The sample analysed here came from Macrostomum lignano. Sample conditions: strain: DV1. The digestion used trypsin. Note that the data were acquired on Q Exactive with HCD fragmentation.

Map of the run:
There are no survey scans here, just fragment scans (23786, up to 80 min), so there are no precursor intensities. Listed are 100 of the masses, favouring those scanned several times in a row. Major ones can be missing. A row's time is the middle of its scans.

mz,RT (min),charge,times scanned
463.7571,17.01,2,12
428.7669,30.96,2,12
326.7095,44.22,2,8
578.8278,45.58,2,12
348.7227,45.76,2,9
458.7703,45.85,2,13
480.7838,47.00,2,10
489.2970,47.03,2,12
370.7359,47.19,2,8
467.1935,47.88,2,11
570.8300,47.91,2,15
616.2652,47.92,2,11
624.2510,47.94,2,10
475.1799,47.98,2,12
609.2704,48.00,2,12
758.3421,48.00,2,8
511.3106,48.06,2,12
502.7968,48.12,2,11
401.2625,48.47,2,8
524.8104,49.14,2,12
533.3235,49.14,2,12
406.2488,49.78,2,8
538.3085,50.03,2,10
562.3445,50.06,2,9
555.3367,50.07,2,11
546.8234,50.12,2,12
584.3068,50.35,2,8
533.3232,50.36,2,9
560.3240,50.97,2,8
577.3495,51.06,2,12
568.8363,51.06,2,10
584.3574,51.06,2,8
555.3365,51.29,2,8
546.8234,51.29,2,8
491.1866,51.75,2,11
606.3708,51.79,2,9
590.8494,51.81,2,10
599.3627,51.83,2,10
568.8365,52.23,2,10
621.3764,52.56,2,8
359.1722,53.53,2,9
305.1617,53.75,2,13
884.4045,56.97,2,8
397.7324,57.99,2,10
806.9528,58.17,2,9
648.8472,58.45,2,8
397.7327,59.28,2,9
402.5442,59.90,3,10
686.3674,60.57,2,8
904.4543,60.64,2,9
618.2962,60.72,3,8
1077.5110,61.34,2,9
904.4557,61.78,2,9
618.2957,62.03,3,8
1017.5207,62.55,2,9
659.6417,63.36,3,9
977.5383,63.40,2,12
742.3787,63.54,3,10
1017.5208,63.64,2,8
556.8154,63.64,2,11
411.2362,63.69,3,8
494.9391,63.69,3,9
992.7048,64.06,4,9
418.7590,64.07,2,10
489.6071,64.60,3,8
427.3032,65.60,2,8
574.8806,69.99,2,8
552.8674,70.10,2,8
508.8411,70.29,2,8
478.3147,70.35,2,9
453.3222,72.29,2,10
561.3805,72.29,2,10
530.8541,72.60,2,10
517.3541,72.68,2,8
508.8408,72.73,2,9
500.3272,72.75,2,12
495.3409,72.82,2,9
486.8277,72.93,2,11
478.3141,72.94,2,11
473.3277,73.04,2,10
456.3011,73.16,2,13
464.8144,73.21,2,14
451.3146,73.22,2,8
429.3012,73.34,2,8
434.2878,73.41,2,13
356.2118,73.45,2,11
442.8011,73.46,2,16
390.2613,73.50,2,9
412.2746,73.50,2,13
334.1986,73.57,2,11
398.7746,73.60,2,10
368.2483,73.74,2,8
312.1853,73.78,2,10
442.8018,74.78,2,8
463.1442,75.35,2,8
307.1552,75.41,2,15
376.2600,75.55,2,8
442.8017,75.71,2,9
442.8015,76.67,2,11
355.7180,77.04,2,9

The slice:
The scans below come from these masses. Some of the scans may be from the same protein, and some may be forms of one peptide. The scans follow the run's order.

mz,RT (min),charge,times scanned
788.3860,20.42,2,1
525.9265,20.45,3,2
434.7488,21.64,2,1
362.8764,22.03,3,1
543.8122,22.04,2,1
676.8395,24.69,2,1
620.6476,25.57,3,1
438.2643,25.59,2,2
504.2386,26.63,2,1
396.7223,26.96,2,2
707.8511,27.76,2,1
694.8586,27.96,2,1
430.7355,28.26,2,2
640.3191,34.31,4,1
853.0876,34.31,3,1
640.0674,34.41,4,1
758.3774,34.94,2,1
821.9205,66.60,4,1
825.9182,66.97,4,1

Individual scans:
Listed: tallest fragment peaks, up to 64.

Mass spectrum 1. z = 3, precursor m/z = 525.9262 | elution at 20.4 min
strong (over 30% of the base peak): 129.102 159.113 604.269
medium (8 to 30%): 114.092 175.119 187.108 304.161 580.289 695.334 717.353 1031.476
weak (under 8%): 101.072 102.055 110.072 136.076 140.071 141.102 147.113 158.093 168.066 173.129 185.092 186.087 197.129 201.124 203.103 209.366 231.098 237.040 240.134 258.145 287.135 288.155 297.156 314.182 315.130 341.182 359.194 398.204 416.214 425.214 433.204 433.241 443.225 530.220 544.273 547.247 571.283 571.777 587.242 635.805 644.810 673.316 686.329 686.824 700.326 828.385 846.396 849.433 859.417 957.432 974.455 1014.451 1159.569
Candidates:
1. SVTEKGQELGNEER	secure, 99%
Peak annotations: [(159.113, "a2"), (604.269, "y5"), (1031.476, "y9"), (580.289, "y10++"), (187.108, "b2"), (695.334, "y12++"), (717.353, "y6"), (175.119, "y1"), (304.161, "y2"), (846.396, "y7"), (203.103, "TE-CO internal"), (240.134, "EK-H2O internal"), (547.247, "y4"), (231.098, "TE internal"), (173.129, "VT-CO internal"), (1159.569, "y10"), (102.055, "Imm-E"), (571.777, "y10-NH3++"), (974.455, "y8"), (433.204, "y3"), (1014.451, "y9-NH3"), (416.214, "TEKG internal"), (859.417, "b8"), (686.824, "y12-NH3++"), (201.124, "VT internal"), (443.225, "EKGQ internal"), (587.242, "y5-NH3"), (644.810, "y11++"), (101.072, "Imm-Q"), (158.093, "y1-NH3"), (186.087, "GQ internal"), (686.329, "y12-H2O++"), (315.130, "GQE internal"), (571.283, "y10-H2O++"), (359.194, "TEK internal"), (341.182, "TEK-H2O internal"), (258.145, "EK internal"), (828.385, "y7-H2O"), (287.135, "y2-NH3"), (530.220, "y4-NH3"), (314.182, "KGQ internal"), (957.432, "y8-NH3"), (635.805, "y11-H2O++"), (700.326, "y6-NH3"), (288.155, "b3")]

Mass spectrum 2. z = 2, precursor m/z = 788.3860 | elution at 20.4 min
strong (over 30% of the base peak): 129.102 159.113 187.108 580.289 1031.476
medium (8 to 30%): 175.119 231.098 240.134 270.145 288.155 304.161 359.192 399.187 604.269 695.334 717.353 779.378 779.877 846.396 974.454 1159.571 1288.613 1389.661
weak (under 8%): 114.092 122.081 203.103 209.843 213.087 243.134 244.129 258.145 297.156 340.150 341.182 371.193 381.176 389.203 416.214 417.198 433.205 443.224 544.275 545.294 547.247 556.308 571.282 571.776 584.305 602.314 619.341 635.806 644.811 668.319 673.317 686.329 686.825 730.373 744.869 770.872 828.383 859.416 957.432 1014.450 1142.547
Same neutral mass as scan 1, at another charge and at about the same time. Shared peaks include that scan's y6, y7, y8, y9, y10, y10++, y11++ and y12++.
Candidates:
1. SVTEKGQELGNEER	secure, 99%
Peak annotations: [(1031.476, "y9"), (159.113, "a2"), (187.108, "b2"), (580.289, "y10++"), (695.334, "y12++"), (604.269, "y5"), (240.134, "EK-H2O internal"), (1159.571, "y10"), (717.353, "y6"), (304.161, "y2"), (846.396, "y7"), (288.155, "b3"), (175.119, "y1"), (270.145, "b3-H2O"), (231.098, "TE internal"), (974.454, "y8"), (399.187, "b4-H2O"), (779.877, "prec-NH3++"), (1389.661, "y12"), (779.378, "prec-H2O++"), (1288.613, "y11"), (359.192, "TEK internal"), (213.087, "TE-H2O internal"), (644.811, "y11++"), (203.103, "TE-CO internal"), (1014.450, "y9-NH3"), (417.198, "b4"), (258.145, "EK internal"), (602.314, "b6"), (341.182, "TEK-H2O internal"), (686.825, "y12-NH3++"), (547.247, "y4"), (584.305, "b6-H2O"), (571.776, "y10-NH3++"), (371.193, "QEL internal"), (433.205, "y3"), (635.806, "y11-H2O++"), (957.432, "y8-NH3"), (686.329, "y12-H2O++"), (730.373, "b7"), (859.416, "b8"), (243.134, "EL internal"), (416.214, "TEKG internal"), (545.294, "b5"), (828.383, "y7-H2O"), (389.203, "a4"), (1142.547, "y10-NH3"), (744.869, "y13++"), (443.224, "EKGQ internal"), (571.282, "y10-H2O++")]

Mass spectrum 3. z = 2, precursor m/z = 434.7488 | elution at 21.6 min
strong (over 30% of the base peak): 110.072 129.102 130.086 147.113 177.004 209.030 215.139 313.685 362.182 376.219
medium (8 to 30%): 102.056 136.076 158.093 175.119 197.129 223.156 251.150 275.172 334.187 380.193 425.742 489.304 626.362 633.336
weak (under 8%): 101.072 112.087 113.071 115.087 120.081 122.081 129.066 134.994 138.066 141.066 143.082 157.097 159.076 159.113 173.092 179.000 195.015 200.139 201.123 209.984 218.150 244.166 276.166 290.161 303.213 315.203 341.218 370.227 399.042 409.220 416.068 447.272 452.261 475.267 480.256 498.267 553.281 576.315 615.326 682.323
Candidates:
1. ELHITGAK	secure, 99%
Peak annotations: [(110.072, "Imm-H"), (129.102, "y1-H2O"), (313.685, "y6++"), (376.219, "y4"), (130.086, "y1-NH3"), (362.182, "b3-H2O"), (147.113, "y1"), (215.139, "a2"), (489.304, "y5"), (251.150, "LH internal"), (380.193, "b3"), (626.362, "y6"), (223.156, "LH-CO internal"), (275.172, "y3"), (425.742, "prec-H2O++"), (102.056, "a1"), (633.336, "b6-H2O"), (218.150, "y2"), (475.267, "b4-H2O"), (141.066, "TG-H2O internal"), (159.076, "TG internal"), (370.227, "y7++"), (129.066, "GA internal"), (409.220, "HITG internal"), (576.315, "b5-H2O"), (101.072, "GA-CO internal"), (201.123, "y2-NH3"), (200.139, "y2-H2O")]

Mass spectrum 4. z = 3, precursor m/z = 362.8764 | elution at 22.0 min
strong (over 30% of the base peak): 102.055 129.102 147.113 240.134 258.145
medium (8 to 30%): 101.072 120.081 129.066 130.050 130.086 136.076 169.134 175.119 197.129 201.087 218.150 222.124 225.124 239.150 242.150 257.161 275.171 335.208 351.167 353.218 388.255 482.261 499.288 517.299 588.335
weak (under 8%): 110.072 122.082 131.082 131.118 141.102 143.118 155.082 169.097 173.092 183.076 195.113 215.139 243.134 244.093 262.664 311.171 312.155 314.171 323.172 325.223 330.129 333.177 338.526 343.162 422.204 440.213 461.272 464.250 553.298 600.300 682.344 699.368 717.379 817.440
Candidates:
1. QKIEAELQK	secure, 99%
Peak annotations: [(129.102, "y1-H2O"), (240.134, "b2-NH3"), (258.145, "y2-NH3"), (102.055, "Imm-E"), (147.113, "y1"), (353.218, "b3-NH3"), (130.086, "y1-NH3"), (257.161, "b2"), (388.255, "y3"), (101.072, "a1"), (242.150, "LQ internal"), (499.288, "b4"), (275.171, "y2"), (239.150, "b2-H2O"), (482.261, "b4-NH3"), (201.087, "EA internal"), (517.299, "y4"), (225.124, "IE-H2O internal"), (588.335, "y5"), (120.081, "b2-H2O++"), (243.134, "IE internal"), (215.139, "IE-CO internal"), (553.298, "b5-NH3"), (699.368, "b6"), (717.379, "y6"), (314.171, "IEA internal"), (173.092, "EA-CO internal"), (330.129, "EAE internal"), (183.076, "EA-H2O internal"), (682.344, "b6-NH3")]

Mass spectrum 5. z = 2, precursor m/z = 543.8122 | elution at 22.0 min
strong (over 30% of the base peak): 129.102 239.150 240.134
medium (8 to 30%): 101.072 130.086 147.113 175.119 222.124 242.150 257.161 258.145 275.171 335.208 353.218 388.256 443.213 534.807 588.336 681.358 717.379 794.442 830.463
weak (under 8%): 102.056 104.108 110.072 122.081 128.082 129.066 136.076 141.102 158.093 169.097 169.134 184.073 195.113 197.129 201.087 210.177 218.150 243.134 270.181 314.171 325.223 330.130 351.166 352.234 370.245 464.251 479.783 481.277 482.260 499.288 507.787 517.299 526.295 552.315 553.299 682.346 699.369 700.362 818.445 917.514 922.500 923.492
Same neutral mass as scan 4, in a different charge state and at about the same time. The peaks in common include that scan's b4, b6, y1, y2, y3, y4, y5 and y6.
Candidates:
1. QKIEAELQK	secure, 99%
Peak annotations: [(129.102, "y1-H2O"), (240.134, "b2-NH3"), (239.150, "b2-H2O"), (830.463, "y7"), (147.113, "y1"), (534.807, "prec-H2O++"), (717.379, "y6"), (258.145, "y2-NH3"), (130.086, "y1-NH3"), (588.336, "y5"), (353.218, "b3-NH3"), (101.072, "a1"), (275.171, "y2"), (388.256, "y3"), (257.161, "b2"), (794.442, "b7-H2O"), (242.150, "LQ internal"), (681.358, "b6-H2O"), (443.213, "IEAE internal"), (330.130, "EAE internal"), (517.299, "y4"), (102.056, "Imm-E"), (243.134, "IE internal"), (699.369, "b6"), (314.171, "IEA internal"), (201.087, "EA internal"), (370.245, "b3"), (682.346, "b6-NH3"), (482.260, "b4-NH3"), (922.500, "b8-H2O"), (352.234, "b3-H2O"), (479.783, "y8++"), (481.277, "b4-H2O"), (553.299, "b5-NH3"), (552.315, "b5-H2O"), (923.492, "b8-NH3"), (499.288, "b4")]

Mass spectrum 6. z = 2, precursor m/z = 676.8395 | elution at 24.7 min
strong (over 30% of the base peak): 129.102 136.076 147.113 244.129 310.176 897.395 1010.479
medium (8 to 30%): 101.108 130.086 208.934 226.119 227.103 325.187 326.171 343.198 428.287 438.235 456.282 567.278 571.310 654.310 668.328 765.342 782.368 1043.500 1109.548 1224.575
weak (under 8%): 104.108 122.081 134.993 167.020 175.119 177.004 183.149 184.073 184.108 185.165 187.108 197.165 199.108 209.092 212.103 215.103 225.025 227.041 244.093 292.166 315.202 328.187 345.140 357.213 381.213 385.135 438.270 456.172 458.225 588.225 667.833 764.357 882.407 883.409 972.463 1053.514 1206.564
Candidates:
1. KDVIDQSEGAYK	secure, 99%
Peak annotations: [(129.102, "y1-H2O"), (897.395, "y8"), (136.076, "Imm-Y"), (147.113, "y1"), (244.129, "b2"), (1010.479, "y9"), (310.176, "y2"), (438.235, "y4"), (343.198, "b3"), (1224.575, "y11"), (226.119, "b2-H2O"), (130.086, "y1-NH3"), (1109.548, "y10"), (654.310, "y6"), (782.368, "y7"), (227.103, "b2-NH3"), (101.108, "a1"), (428.287, "a4"), (456.282, "b4"), (1043.500, "b10"), (325.187, "b3-H2O"), (765.342, "y7-NH3"), (668.328, "prec-NH3++"), (571.310, "b5"), (567.278, "y5"), (326.171, "b3-NH3"), (315.202, "a3"), (381.213, "y3"), (215.103, "DV internal"), (972.463, "b9"), (1206.564, "b11"), (292.166, "y2-H2O"), (187.108, "DV-CO internal"), (667.833, "prec-H2O++"), (345.140, "QSE internal"), (764.357, "y7-H2O"), (458.225, "b8++"), (328.187, "DVI internal"), (244.093, "DQ internal"), (438.270, "b4-H2O")]

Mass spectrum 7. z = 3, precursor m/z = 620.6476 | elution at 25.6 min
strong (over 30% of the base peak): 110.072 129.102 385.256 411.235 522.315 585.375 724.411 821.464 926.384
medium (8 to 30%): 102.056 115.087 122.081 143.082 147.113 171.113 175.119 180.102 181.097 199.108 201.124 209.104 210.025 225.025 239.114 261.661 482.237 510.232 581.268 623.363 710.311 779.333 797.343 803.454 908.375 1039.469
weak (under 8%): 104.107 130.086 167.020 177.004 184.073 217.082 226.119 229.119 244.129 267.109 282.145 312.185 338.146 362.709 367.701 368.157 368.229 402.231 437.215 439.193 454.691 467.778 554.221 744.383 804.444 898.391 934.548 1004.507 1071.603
Candidates:
1. AATEHAESELPTTHPIR	secure, 99%
Peak annotations: [(821.464, "y7"), (385.256, "y3"), (411.235, "y7++"), (110.072, "Imm-H"), (926.384, "b9"), (724.411, "y6"), (522.315, "y4"), (623.363, "y5"), (175.119, "y1"), (908.375, "b9-H2O"), (1039.469, "b10"), (710.311, "b7"), (581.268, "b6"), (102.056, "Imm-E"), (510.232, "b5"), (797.343, "b8"), (143.082, "b2"), (115.087, "a2"), (199.108, "PT internal"), (209.104, "HA internal"), (171.113, "PT-CO internal"), (482.237, "a5"), (779.333, "b8-H2O"), (239.114, "TH internal"), (261.661, "y4++"), (803.454, "y7-H2O"), (181.097, "PT-H2O internal"), (217.082, "ES internal"), (226.119, "b3-H2O"), (368.229, "y3-NH3"), (467.778, "y8++"), (312.185, "y5++"), (898.391, "a9"), (402.231, "y7-H2O++"), (934.548, "y8"), (362.709, "y6++"), (368.157, "TEH internal"), (244.129, "b3"), (338.146, "EHA internal"), (804.444, "y7-NH3"), (437.215, "PTTH internal"), (454.691, "b9-H2O++"), (439.193, "ATEH internal"), (744.383, "y13++"), (267.109, "EH internal")]

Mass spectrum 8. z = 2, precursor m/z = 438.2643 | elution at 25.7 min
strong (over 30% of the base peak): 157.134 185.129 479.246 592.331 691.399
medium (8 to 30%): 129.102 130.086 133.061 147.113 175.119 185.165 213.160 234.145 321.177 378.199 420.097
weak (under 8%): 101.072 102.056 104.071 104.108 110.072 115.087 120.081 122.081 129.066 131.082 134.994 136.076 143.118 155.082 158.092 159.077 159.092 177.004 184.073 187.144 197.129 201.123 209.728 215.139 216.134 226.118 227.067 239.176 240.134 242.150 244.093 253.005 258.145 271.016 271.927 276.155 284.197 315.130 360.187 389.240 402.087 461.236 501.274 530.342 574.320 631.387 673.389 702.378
Candidates:
1. AIVLTGSSK	secure, 99%
Peak annotations: [(157.134, "a2"), (185.129, "b2"), (479.246, "y5"), (691.399, "y7"), (592.331, "y6"), (129.102, "y1-H2O"), (378.199, "y4"), (185.165, "IV-CO internal"), (147.113, "y1"), (234.145, "y2"), (213.160, "IV internal"), (321.177, "y3"), (130.086, "y1-NH3"), (284.197, "b3"), (673.389, "y7-H2O"), (461.236, "y5-H2O"), (574.320, "y6-H2O"), (131.082, "TG-CO internal"), (215.139, "LT internal"), (197.129, "LT-H2O internal"), (216.134, "y2-H2O"), (159.077, "TG internal"), (360.187, "y4-H2O"), (187.144, "LT-CO internal")]

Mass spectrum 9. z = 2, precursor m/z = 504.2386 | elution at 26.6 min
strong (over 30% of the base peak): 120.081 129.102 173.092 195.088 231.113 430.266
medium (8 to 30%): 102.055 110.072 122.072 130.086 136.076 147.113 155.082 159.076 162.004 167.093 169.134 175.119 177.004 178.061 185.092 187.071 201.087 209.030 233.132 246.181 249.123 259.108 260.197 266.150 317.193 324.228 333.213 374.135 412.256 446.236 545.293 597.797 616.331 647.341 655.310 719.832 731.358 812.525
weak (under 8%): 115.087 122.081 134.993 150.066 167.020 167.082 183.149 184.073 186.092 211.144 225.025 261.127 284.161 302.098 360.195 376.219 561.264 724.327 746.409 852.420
Candidates:
1. EFDADPSVK	secure, 99%
Peak annotations: [(430.266, "y4"), (120.081, "Imm-F"), (129.102, "y1-H2O"), (249.123, "a2"), (259.108, "b2-H2O"), (102.055, "a1"), (147.113, "y1"), (731.358, "y7"), (374.135, "b3-H2O"), (130.086, "y1-NH3"), (266.150, "PSV-H2O internal"), (246.181, "y2"), (616.331, "y6"), (545.293, "y5"), (412.256, "y4-H2O"), (333.213, "y3"), (284.161, "PSV internal"), (302.098, "DAD internal")]

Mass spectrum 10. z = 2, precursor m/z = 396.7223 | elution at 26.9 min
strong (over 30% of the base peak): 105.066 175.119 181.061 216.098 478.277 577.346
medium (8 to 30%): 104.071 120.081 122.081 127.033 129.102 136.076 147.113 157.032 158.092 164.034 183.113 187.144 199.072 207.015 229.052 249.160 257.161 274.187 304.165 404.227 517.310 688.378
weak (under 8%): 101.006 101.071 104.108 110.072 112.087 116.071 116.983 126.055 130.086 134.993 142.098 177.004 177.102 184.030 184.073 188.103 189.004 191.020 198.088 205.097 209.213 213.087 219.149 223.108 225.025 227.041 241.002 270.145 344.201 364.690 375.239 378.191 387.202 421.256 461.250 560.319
Candidates:
1. SQVGFVR	secure, 99%
Peak annotations: [(577.346, "y5"), (216.098, "b2"), (478.277, "y4"), (175.119, "y1"), (120.081, "Imm-F"), (688.378, "y6-NH3"), (257.161, "y2-NH3"), (199.072, "b2-NH3"), (304.165, "VGF internal"), (404.227, "y3-NH3"), (274.187, "y2"), (158.092, "y1-NH3"), (421.256, "y3"), (205.097, "GF internal"), (188.103, "a2"), (461.250, "y4-NH3"), (198.088, "b2-H2O"), (177.102, "GF-CO internal"), (560.319, "y5-NH3"), (112.087, "Imm-R-NH3"), (101.071, "Imm-Q")]

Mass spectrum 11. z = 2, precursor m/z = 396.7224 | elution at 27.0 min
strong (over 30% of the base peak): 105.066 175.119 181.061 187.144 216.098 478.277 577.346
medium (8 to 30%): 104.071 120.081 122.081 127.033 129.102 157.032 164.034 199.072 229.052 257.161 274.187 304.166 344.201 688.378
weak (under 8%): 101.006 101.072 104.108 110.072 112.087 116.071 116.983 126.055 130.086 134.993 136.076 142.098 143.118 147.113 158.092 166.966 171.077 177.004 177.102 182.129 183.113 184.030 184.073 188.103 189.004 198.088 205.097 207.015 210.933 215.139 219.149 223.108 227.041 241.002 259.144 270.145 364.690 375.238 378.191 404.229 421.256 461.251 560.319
The same precursor as scan 10 and at about the same time. Shared peaks include scan 10's b2, y1, y2, y3, y4 and y5.
Candidates:
1. SQVGFVR	secure, 99%
Peak annotations: [(577.346, "y5"), (216.098, "b2"), (478.277, "y4"), (175.119, "y1"), (120.081, "Imm-F"), (688.378, "y6-NH3"), (257.161, "y2-NH3"), (199.072, "b2-NH3"), (304.166, "VGF internal"), (274.187, "y2"), (158.092, "y1-NH3"), (205.097, "GF internal"), (421.256, "y3"), (461.251, "y4-NH3"), (560.319, "y5-NH3"), (188.103, "a2"), (177.102, "GF-CO internal"), (404.229, "y3-NH3"), (198.088, "b2-H2O"), (101.072, "Imm-Q"), (112.087, "Imm-R-NH3")]

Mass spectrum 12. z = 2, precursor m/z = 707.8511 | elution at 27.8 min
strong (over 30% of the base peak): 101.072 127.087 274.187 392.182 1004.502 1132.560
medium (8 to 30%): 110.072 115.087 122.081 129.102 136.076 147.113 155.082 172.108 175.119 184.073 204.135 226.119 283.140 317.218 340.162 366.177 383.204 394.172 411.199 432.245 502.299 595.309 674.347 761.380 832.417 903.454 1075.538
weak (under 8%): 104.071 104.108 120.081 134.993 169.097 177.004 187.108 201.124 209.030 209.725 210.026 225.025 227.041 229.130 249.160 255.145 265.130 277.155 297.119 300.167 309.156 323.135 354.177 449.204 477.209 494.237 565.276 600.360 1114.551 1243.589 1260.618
Candidates:
1. GPQGATAASGDLDVR	secure, 99%
Peak annotations: [(274.187, "y2"), (1004.502, "y10"), (101.072, "Imm-Q"), (1132.560, "y12"), (127.087, "a2"), (832.417, "y8"), (903.454, "y9"), (761.380, "y7"), (226.119, "PQ internal"), (155.082, "b2"), (283.140, "b3"), (175.119, "y1"), (502.299, "y4"), (394.172, "b5-NH3"), (1075.538, "y11"), (340.162, "b4"), (674.347, "y6"), (383.204, "a5"), (411.199, "b5"), (1260.618, "y13"), (265.130, "b3-H2O"), (323.135, "b4-NH3"), (1243.589, "y13-NH3"), (354.177, "PQGA internal"), (565.276, "b7-H2O"), (494.237, "b6-H2O"), (1114.551, "y12-H2O"), (255.145, "a3")]

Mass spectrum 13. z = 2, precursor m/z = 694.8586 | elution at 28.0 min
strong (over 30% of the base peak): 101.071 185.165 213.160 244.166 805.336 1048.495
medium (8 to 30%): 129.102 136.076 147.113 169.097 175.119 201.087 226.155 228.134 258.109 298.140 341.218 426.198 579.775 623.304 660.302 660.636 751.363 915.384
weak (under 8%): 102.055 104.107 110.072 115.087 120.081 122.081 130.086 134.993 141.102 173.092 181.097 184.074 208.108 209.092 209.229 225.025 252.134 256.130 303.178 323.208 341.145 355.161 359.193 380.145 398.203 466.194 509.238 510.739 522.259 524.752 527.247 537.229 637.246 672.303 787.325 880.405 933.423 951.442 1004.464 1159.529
Candidates:
1. LVQPAEGATYDPK	secure, 99%
Peak annotations: [(244.166, "y2"), (101.071, "Imm-Q"), (185.165, "a2"), (1048.495, "y10"), (213.160, "b2"), (129.102, "y1-H2O"), (751.363, "y7"), (341.218, "b3"), (226.155, "y2-H2O"), (147.113, "y1"), (298.140, "PAE internal"), (201.087, "AE internal"), (579.775, "y11-H2O++"), (623.304, "y5"), (228.134, "VQ internal"), (258.109, "AEG internal"), (169.097, "PA internal"), (136.076, "Imm-Y"), (426.198, "QPAE internal"), (880.405, "y8"), (951.442, "y9"), (141.102, "PA-CO internal"), (102.055, "Imm-E"), (527.247, "PAEGAT internal"), (522.259, "y4"), (173.092, "AT internal"), (1159.529, "y11-NH3"), (524.752, "y10++"), (355.161, "PAEG internal"), (359.193, "y3"), (130.086, "y1-NH3"), (380.145, "TYD internal"), (323.208, "b3-H2O")]

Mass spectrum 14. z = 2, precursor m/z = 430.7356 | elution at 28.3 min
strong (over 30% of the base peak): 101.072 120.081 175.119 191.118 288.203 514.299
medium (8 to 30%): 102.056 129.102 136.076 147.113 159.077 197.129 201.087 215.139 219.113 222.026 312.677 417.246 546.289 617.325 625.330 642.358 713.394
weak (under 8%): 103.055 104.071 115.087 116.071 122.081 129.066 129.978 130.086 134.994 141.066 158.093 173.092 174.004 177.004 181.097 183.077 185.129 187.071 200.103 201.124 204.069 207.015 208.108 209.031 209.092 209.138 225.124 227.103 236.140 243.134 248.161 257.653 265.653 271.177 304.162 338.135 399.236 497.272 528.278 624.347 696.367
Candidates:
1. FAQPEIR	secure, 99%
Peak annotations: [(120.081, "Imm-F"), (514.299, "y4"), (175.119, "y1"), (288.203, "y2"), (101.072, "Imm-Q"), (191.118, "a2"), (417.246, "y3"), (215.139, "EI-CO internal"), (312.677, "y5-H2O++"), (219.113, "b2"), (102.056, "Imm-E"), (642.358, "y5"), (713.394, "y6"), (625.330, "y5-NH3"), (227.103, "PE internal"), (158.093, "y1-NH3"), (209.092, "PE-H2O internal"), (497.272, "y4-NH3"), (200.103, "AQ internal"), (243.134, "EI internal"), (624.347, "y5-H2O"), (271.177, "y2-NH3"), (225.124, "EI-H2O internal"), (257.653, "y4++"), (696.367, "y6-NH3"), (399.236, "y3-H2O")]

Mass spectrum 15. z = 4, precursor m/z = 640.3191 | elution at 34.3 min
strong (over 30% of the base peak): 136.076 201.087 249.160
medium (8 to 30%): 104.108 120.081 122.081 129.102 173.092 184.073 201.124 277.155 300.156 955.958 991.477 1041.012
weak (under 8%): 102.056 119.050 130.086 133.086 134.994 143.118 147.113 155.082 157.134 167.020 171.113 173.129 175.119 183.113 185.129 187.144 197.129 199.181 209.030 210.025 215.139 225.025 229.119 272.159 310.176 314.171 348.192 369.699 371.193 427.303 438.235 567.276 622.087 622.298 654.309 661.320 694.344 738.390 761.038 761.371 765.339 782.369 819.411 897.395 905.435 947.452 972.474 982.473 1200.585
Candidates:
1. YLAEVATGDERKDVIDQSEGAYK as its M+1 isotope	secure, 99%
Peak annotations: [(136.076, "Imm-Y"), (249.160, "a2"), (201.087, "AE internal"), (173.092, "AT internal"), (991.477, "y18++"), (277.155, "b2"), (955.958, "y17++"), (129.102, "y1-H2O"), (300.156, "AEV internal"), (201.124, "EV-CO internal"), (1041.012, "y19++"), (147.113, "y1"), (310.176, "y2"), (438.235, "y4"), (897.395, "y8"), (905.435, "y16++"), (819.411, "y14++"), (143.118, "VA-CO internal"), (782.369, "y7"), (171.113, "VA internal"), (185.129, "LA internal"), (102.056, "Imm-E"), (155.082, "AT-H2O internal"), (130.086, "y1-NH3"), (654.309, "y6"), (761.371, "y21+++ iso1"), (157.134, "LA-CO internal"), (694.344, "y19+++"), (229.119, "EV internal"), (765.339, "y7-NH3"), (314.171, "LAE internal"), (661.320, "y18+++"), (272.159, "VAT internal"), (761.038, "y21+++"), (982.473, "y18-H2O++"), (567.276, "y5"), (371.193, "AEVA internal"), (348.192, "b3"), (947.452, "y17-NH3++")]

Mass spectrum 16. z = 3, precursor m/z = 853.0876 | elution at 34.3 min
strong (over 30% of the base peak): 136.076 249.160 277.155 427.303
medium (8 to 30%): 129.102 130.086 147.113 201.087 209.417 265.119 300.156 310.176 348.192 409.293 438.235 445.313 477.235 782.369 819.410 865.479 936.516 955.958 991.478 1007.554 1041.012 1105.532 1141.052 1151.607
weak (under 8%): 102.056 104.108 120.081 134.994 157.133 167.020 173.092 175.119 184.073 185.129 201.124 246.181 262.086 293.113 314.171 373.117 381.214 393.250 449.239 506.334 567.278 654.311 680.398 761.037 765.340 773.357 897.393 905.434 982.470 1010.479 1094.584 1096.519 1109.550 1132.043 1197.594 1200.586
Against scan 6, this peptide measures about 1204.58 Da heavier. The peaks in common include that scan's y3, y4, y5, y6, y7, y8, y9 and y10.
Candidates:
1. YLAEVATGDERKDVIDQSEGAYK	secure, 99%
Peak annotations: [(136.076, "Imm-Y"), (249.160, "a2"), (277.155, "b2"), (1141.052, "y21++"), (991.478, "y18++"), (348.192, "b3"), (147.113, "y1"), (201.087, "AE internal"), (1041.012, "y19++"), (955.958, "y17++"), (819.410, "y14++"), (129.102, "y1-H2O"), (438.235, "y4"), (782.369, "y7"), (1105.532, "y20++"), (477.235, "b4"), (300.156, "AEV internal"), (310.176, "y2"), (130.086, "y1-NH3"), (905.434, "y16++"), (314.171, "LAE internal"), (897.393, "y8"), (173.092, "AT internal"), (185.129, "LA internal"), (654.311, "y6"), (449.239, "a4"), (1132.043, "y21-H2O++"), (982.470, "y18-H2O++"), (765.340, "y7-NH3"), (1109.550, "y10"), (157.133, "LA-CO internal"), (381.214, "y3"), (761.037, "y21+++"), (102.056, "Imm-E"), (1096.519, "y20-H2O++"), (567.278, "y5"), (1010.479, "y9"), (1197.594, "y22++")]
Probably co-isolated: YEGGM(+15.99)GSAAGQSSLFVK/2 at m/z 852.90, with y2 246.181, b2 293.113, y3 393.250, y4 506.334, y6 680.398, y8 865.479, y9 936.516, y10 1007.554, y11 1094.584, y12 1151.607

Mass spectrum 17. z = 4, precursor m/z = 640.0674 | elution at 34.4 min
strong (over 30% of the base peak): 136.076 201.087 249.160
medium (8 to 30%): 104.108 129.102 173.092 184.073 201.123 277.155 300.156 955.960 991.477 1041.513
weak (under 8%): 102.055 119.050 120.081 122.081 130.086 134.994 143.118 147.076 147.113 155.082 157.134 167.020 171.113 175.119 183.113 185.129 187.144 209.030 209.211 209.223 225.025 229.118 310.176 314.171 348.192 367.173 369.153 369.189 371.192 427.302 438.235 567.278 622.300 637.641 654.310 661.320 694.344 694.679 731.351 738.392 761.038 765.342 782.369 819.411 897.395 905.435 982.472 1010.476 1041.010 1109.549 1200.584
Same neutral mass as scan 16, in a different charge state and at about the same time. Shared peaks include that scan's y9, y10, y14++, y16++, y17++, y18++, y19++ and y21+++.
Candidates:
1. YLAEVATGDERKDVIDQSEGAYK	secure, 99%
Peak annotations: [(136.076, "Imm-Y"), (249.160, "a2"), (201.087, "AE internal"), (991.477, "y18++"), (173.092, "AT internal"), (277.155, "b2"), (955.960, "y17++"), (300.156, "AEV internal"), (129.102, "y1-H2O"), (1041.513, "y19++ iso1"), (201.123, "EV-CO internal"), (905.435, "y16++"), (819.411, "y14++"), (147.113, "y1"), (438.235, "y4"), (310.176, "y2"), (897.395, "y8"), (1041.010, "y19++"), (782.369, "y7"), (102.055, "Imm-E"), (654.310, "y6"), (185.129, "LA internal"), (155.082, "AT-H2O internal"), (694.679, "y19+++ iso1"), (157.134, "LA-CO internal"), (171.113, "VA internal"), (130.086, "y1-NH3"), (143.118, "VA-CO internal"), (314.171, "LAE internal"), (229.118, "EV internal"), (661.320, "y18+++"), (765.342, "y7-NH3"), (147.076, "y2-NH3++"), (637.641, "y17+++"), (1010.476, "y9"), (567.278, "y5"), (694.344, "y19+++"), (982.472, "y18-H2O++"), (348.192, "b3"), (761.038, "y21+++"), (371.192, "AEVA internal"), (1109.549, "y10")]

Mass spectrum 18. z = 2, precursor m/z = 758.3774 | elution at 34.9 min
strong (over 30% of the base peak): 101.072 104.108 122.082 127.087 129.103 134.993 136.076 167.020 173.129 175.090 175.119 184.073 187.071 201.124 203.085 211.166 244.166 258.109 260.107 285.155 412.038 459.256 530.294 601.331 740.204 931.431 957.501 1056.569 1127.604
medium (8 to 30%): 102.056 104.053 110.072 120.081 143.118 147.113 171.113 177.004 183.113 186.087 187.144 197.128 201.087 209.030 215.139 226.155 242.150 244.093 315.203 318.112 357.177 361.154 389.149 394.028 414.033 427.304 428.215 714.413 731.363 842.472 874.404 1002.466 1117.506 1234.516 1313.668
Candidates:
1. AMGEAVDQIAAGSAPK	secure, 99%
Peak annotations: [(244.166, "y2"), (258.109, "GEA internal"), (957.501, "y10"), (175.090, "a2"), (129.103, "y1-H2O"), (601.331, "y7"), (203.085, "b2"), (260.107, "b3"), (530.294, "y6"), (101.072, "Imm-Q"), (1056.569, "y11"), (459.256, "y5"), (1127.604, "y12"), (147.113, "y1"), (389.149, "b4"), (226.155, "y2-H2O"), (357.177, "DQI internal"), (315.203, "y3"), (714.413, "y8"), (842.472, "y9"), (1313.668, "y14"), (318.112, "MGE internal"), (361.154, "a4"), (104.053, "Imm-M"), (428.215, "DQIA internal"), (102.056, "Imm-E")]

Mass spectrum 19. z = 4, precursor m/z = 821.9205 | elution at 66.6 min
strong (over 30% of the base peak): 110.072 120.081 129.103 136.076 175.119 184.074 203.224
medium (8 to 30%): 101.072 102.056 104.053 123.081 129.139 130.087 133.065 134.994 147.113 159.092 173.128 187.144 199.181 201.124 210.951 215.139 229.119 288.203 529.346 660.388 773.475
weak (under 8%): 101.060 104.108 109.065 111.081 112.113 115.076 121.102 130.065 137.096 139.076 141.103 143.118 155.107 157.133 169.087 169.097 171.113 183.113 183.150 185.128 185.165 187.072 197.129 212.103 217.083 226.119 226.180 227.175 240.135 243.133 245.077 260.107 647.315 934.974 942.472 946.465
Candidates:
1. KAFDNAIADLDEIGEDSYKDSTLIMQLLR	probable, 90%
Peak annotations: [(120.081, "Imm-F"), (136.076, "Imm-Y"), (175.119, "y1"), (102.056, "Imm-E"), (101.072, "Imm-Q"), (660.388, "y5"), (288.203, "y2"), (104.053, "Imm-M"), (529.346, "y4"), (773.475, "y6"), (934.974, "y16++"), (946.465, "b9"), (647.315, "b6"), (183.113, "b2-NH3")]

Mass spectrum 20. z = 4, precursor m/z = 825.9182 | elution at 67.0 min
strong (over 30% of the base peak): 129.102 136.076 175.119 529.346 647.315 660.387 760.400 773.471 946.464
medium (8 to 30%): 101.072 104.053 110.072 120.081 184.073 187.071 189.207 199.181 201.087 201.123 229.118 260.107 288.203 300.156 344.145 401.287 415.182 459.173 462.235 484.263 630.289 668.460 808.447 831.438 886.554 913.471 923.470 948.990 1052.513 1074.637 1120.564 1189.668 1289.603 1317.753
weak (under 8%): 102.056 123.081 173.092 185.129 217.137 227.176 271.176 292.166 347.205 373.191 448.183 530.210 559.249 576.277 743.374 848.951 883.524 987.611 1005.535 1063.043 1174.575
Relative to scan 19, the neutral mass is about 15.99 Da heavier. The peaks in common include scan 19's b6, b9, y1, y2 and y4.
Candidates:
1. KAFDNAIADLDEIGEDSYKDSTLIM(+15.99)QLLR	probable, 90%
Peak annotations: [(529.346, "y4"), (647.315, "b6"), (175.119, "y1"), (946.464, "b9"), (136.076, "Imm-Y"), (760.400, "b7"), (120.081, "Imm-F"), (288.203, "y2"), (401.287, "y3"), (344.145, "DLD internal"), (831.438, "b8"), (630.289, "b6-NH3"), (104.053, "Imm-M"), (462.235, "b4"), (300.156, "IAD internal"), (101.072, "Imm-Q"), (415.182, "ADLD internal"), (102.056, "Imm-E"), (347.205, "b3"), (576.277, "b5"), (559.249, "b5-NH3"), (271.176, "y2-NH3"), (743.374, "b7-NH3"), (448.183, "AFDN internal"), (1174.575, "b11")]

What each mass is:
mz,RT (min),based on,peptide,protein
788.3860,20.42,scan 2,SVTEKGQELGNEER,14-3-3 domain-containing protein (A0A267DBP9)
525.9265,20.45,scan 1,SVTEKGQELGNEER,14-3-3 domain-containing protein (A0A267DBP9)
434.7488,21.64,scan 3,ELHITGAK,40S ribosomal protein S7 (A0A267H1R3)
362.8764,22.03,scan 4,QKIEAELQK,14-3-3 domain-containing protein (A0A267DBP9)
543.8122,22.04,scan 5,QKIEAELQK,14-3-3 domain-containing protein (A0A267DBP9)
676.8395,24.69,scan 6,KDVIDQSEGAYK,14-3-3 domain-containing protein (A0A267DBP9)
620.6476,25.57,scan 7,AATEHAESELPTTHPIR,14-3-3 domain-containing protein (A0A267DBP9)
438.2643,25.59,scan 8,AIVLTGSSK,"Probable enoyl-CoA hydratase, mitochondrial (A0A267EPY1)"
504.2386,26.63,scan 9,EFDADPSVK,"Probable enoyl-CoA hydratase, mitochondrial (A0A267EPY1)"
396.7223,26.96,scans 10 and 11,SQVGFVR,"Probable enoyl-CoA hydratase, mitochondrial (A0A267EPY1)"
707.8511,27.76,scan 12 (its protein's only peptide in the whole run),GPQGATAASGDLDVR,Signal recognition particle subunit SRP72 (A0A267FFA9) (rests on one peptide)
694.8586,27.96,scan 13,LVQPAEGATYDPK,10-formyltetrahydrofolate dehydrogenase (A0A1I8GVP2)
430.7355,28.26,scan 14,FAQPEIR,"Probable enoyl-CoA hydratase, mitochondrial (A0A267EPY1)"
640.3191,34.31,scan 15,YLAEVATGDERKDVIDQSEGAYK as its M+1 isotope,14-3-3 domain-containing protein (A0A267DBP9)
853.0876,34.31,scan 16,YLAEVATGDERKDVIDQSEGAYK,14-3-3 domain-containing protein (A0A267DBP9)
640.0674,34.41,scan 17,YLAEVATGDERKDVIDQSEGAYK,14-3-3 domain-containing protein (A0A267DBP9)
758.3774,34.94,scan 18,AMGEAVDQIAAGSAPK,10-formyltetrahydrofolate dehydrogenase (A0A1I8GVP2)
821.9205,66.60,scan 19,KAFDNAIADLDEIGEDSYKDSTLIMQLLR,14-3-3 domain-containing protein (A0A267DBP9)
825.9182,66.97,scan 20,KAFDNAIADLDEIGEDSYKDSTLIM(+15.99)QLLR,14-3-3 domain-containing protein (A0A267DBP9)

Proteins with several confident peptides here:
- Scans 1, 2, 4, 5, 6, 7, 15, 16, 17, 19 and 20: 6 peptides of 14-3-3 domain-containing protein (BOX15_Mlig010039g1, A0A267DBP9). These scans cover residues 38-51, 94-102, 138-177 and 204-232 of its 251 residues.
- Scans 8, 9, 10, 11 and 14: 4 peptides of Probable enoyl-CoA hydratase, mitochondrial (BOX15_Mlig017437g1, A0A267EPY1). These scans cover residues 46-52, 76-93 and 161-167 of its 291 residues.
- Scans 13 and 18: 2 peptides of 10-formyltetrahydrofolate dehydrogenase (A0A1I8GVP2). These scans cover residues 185-213 of its 929 residues.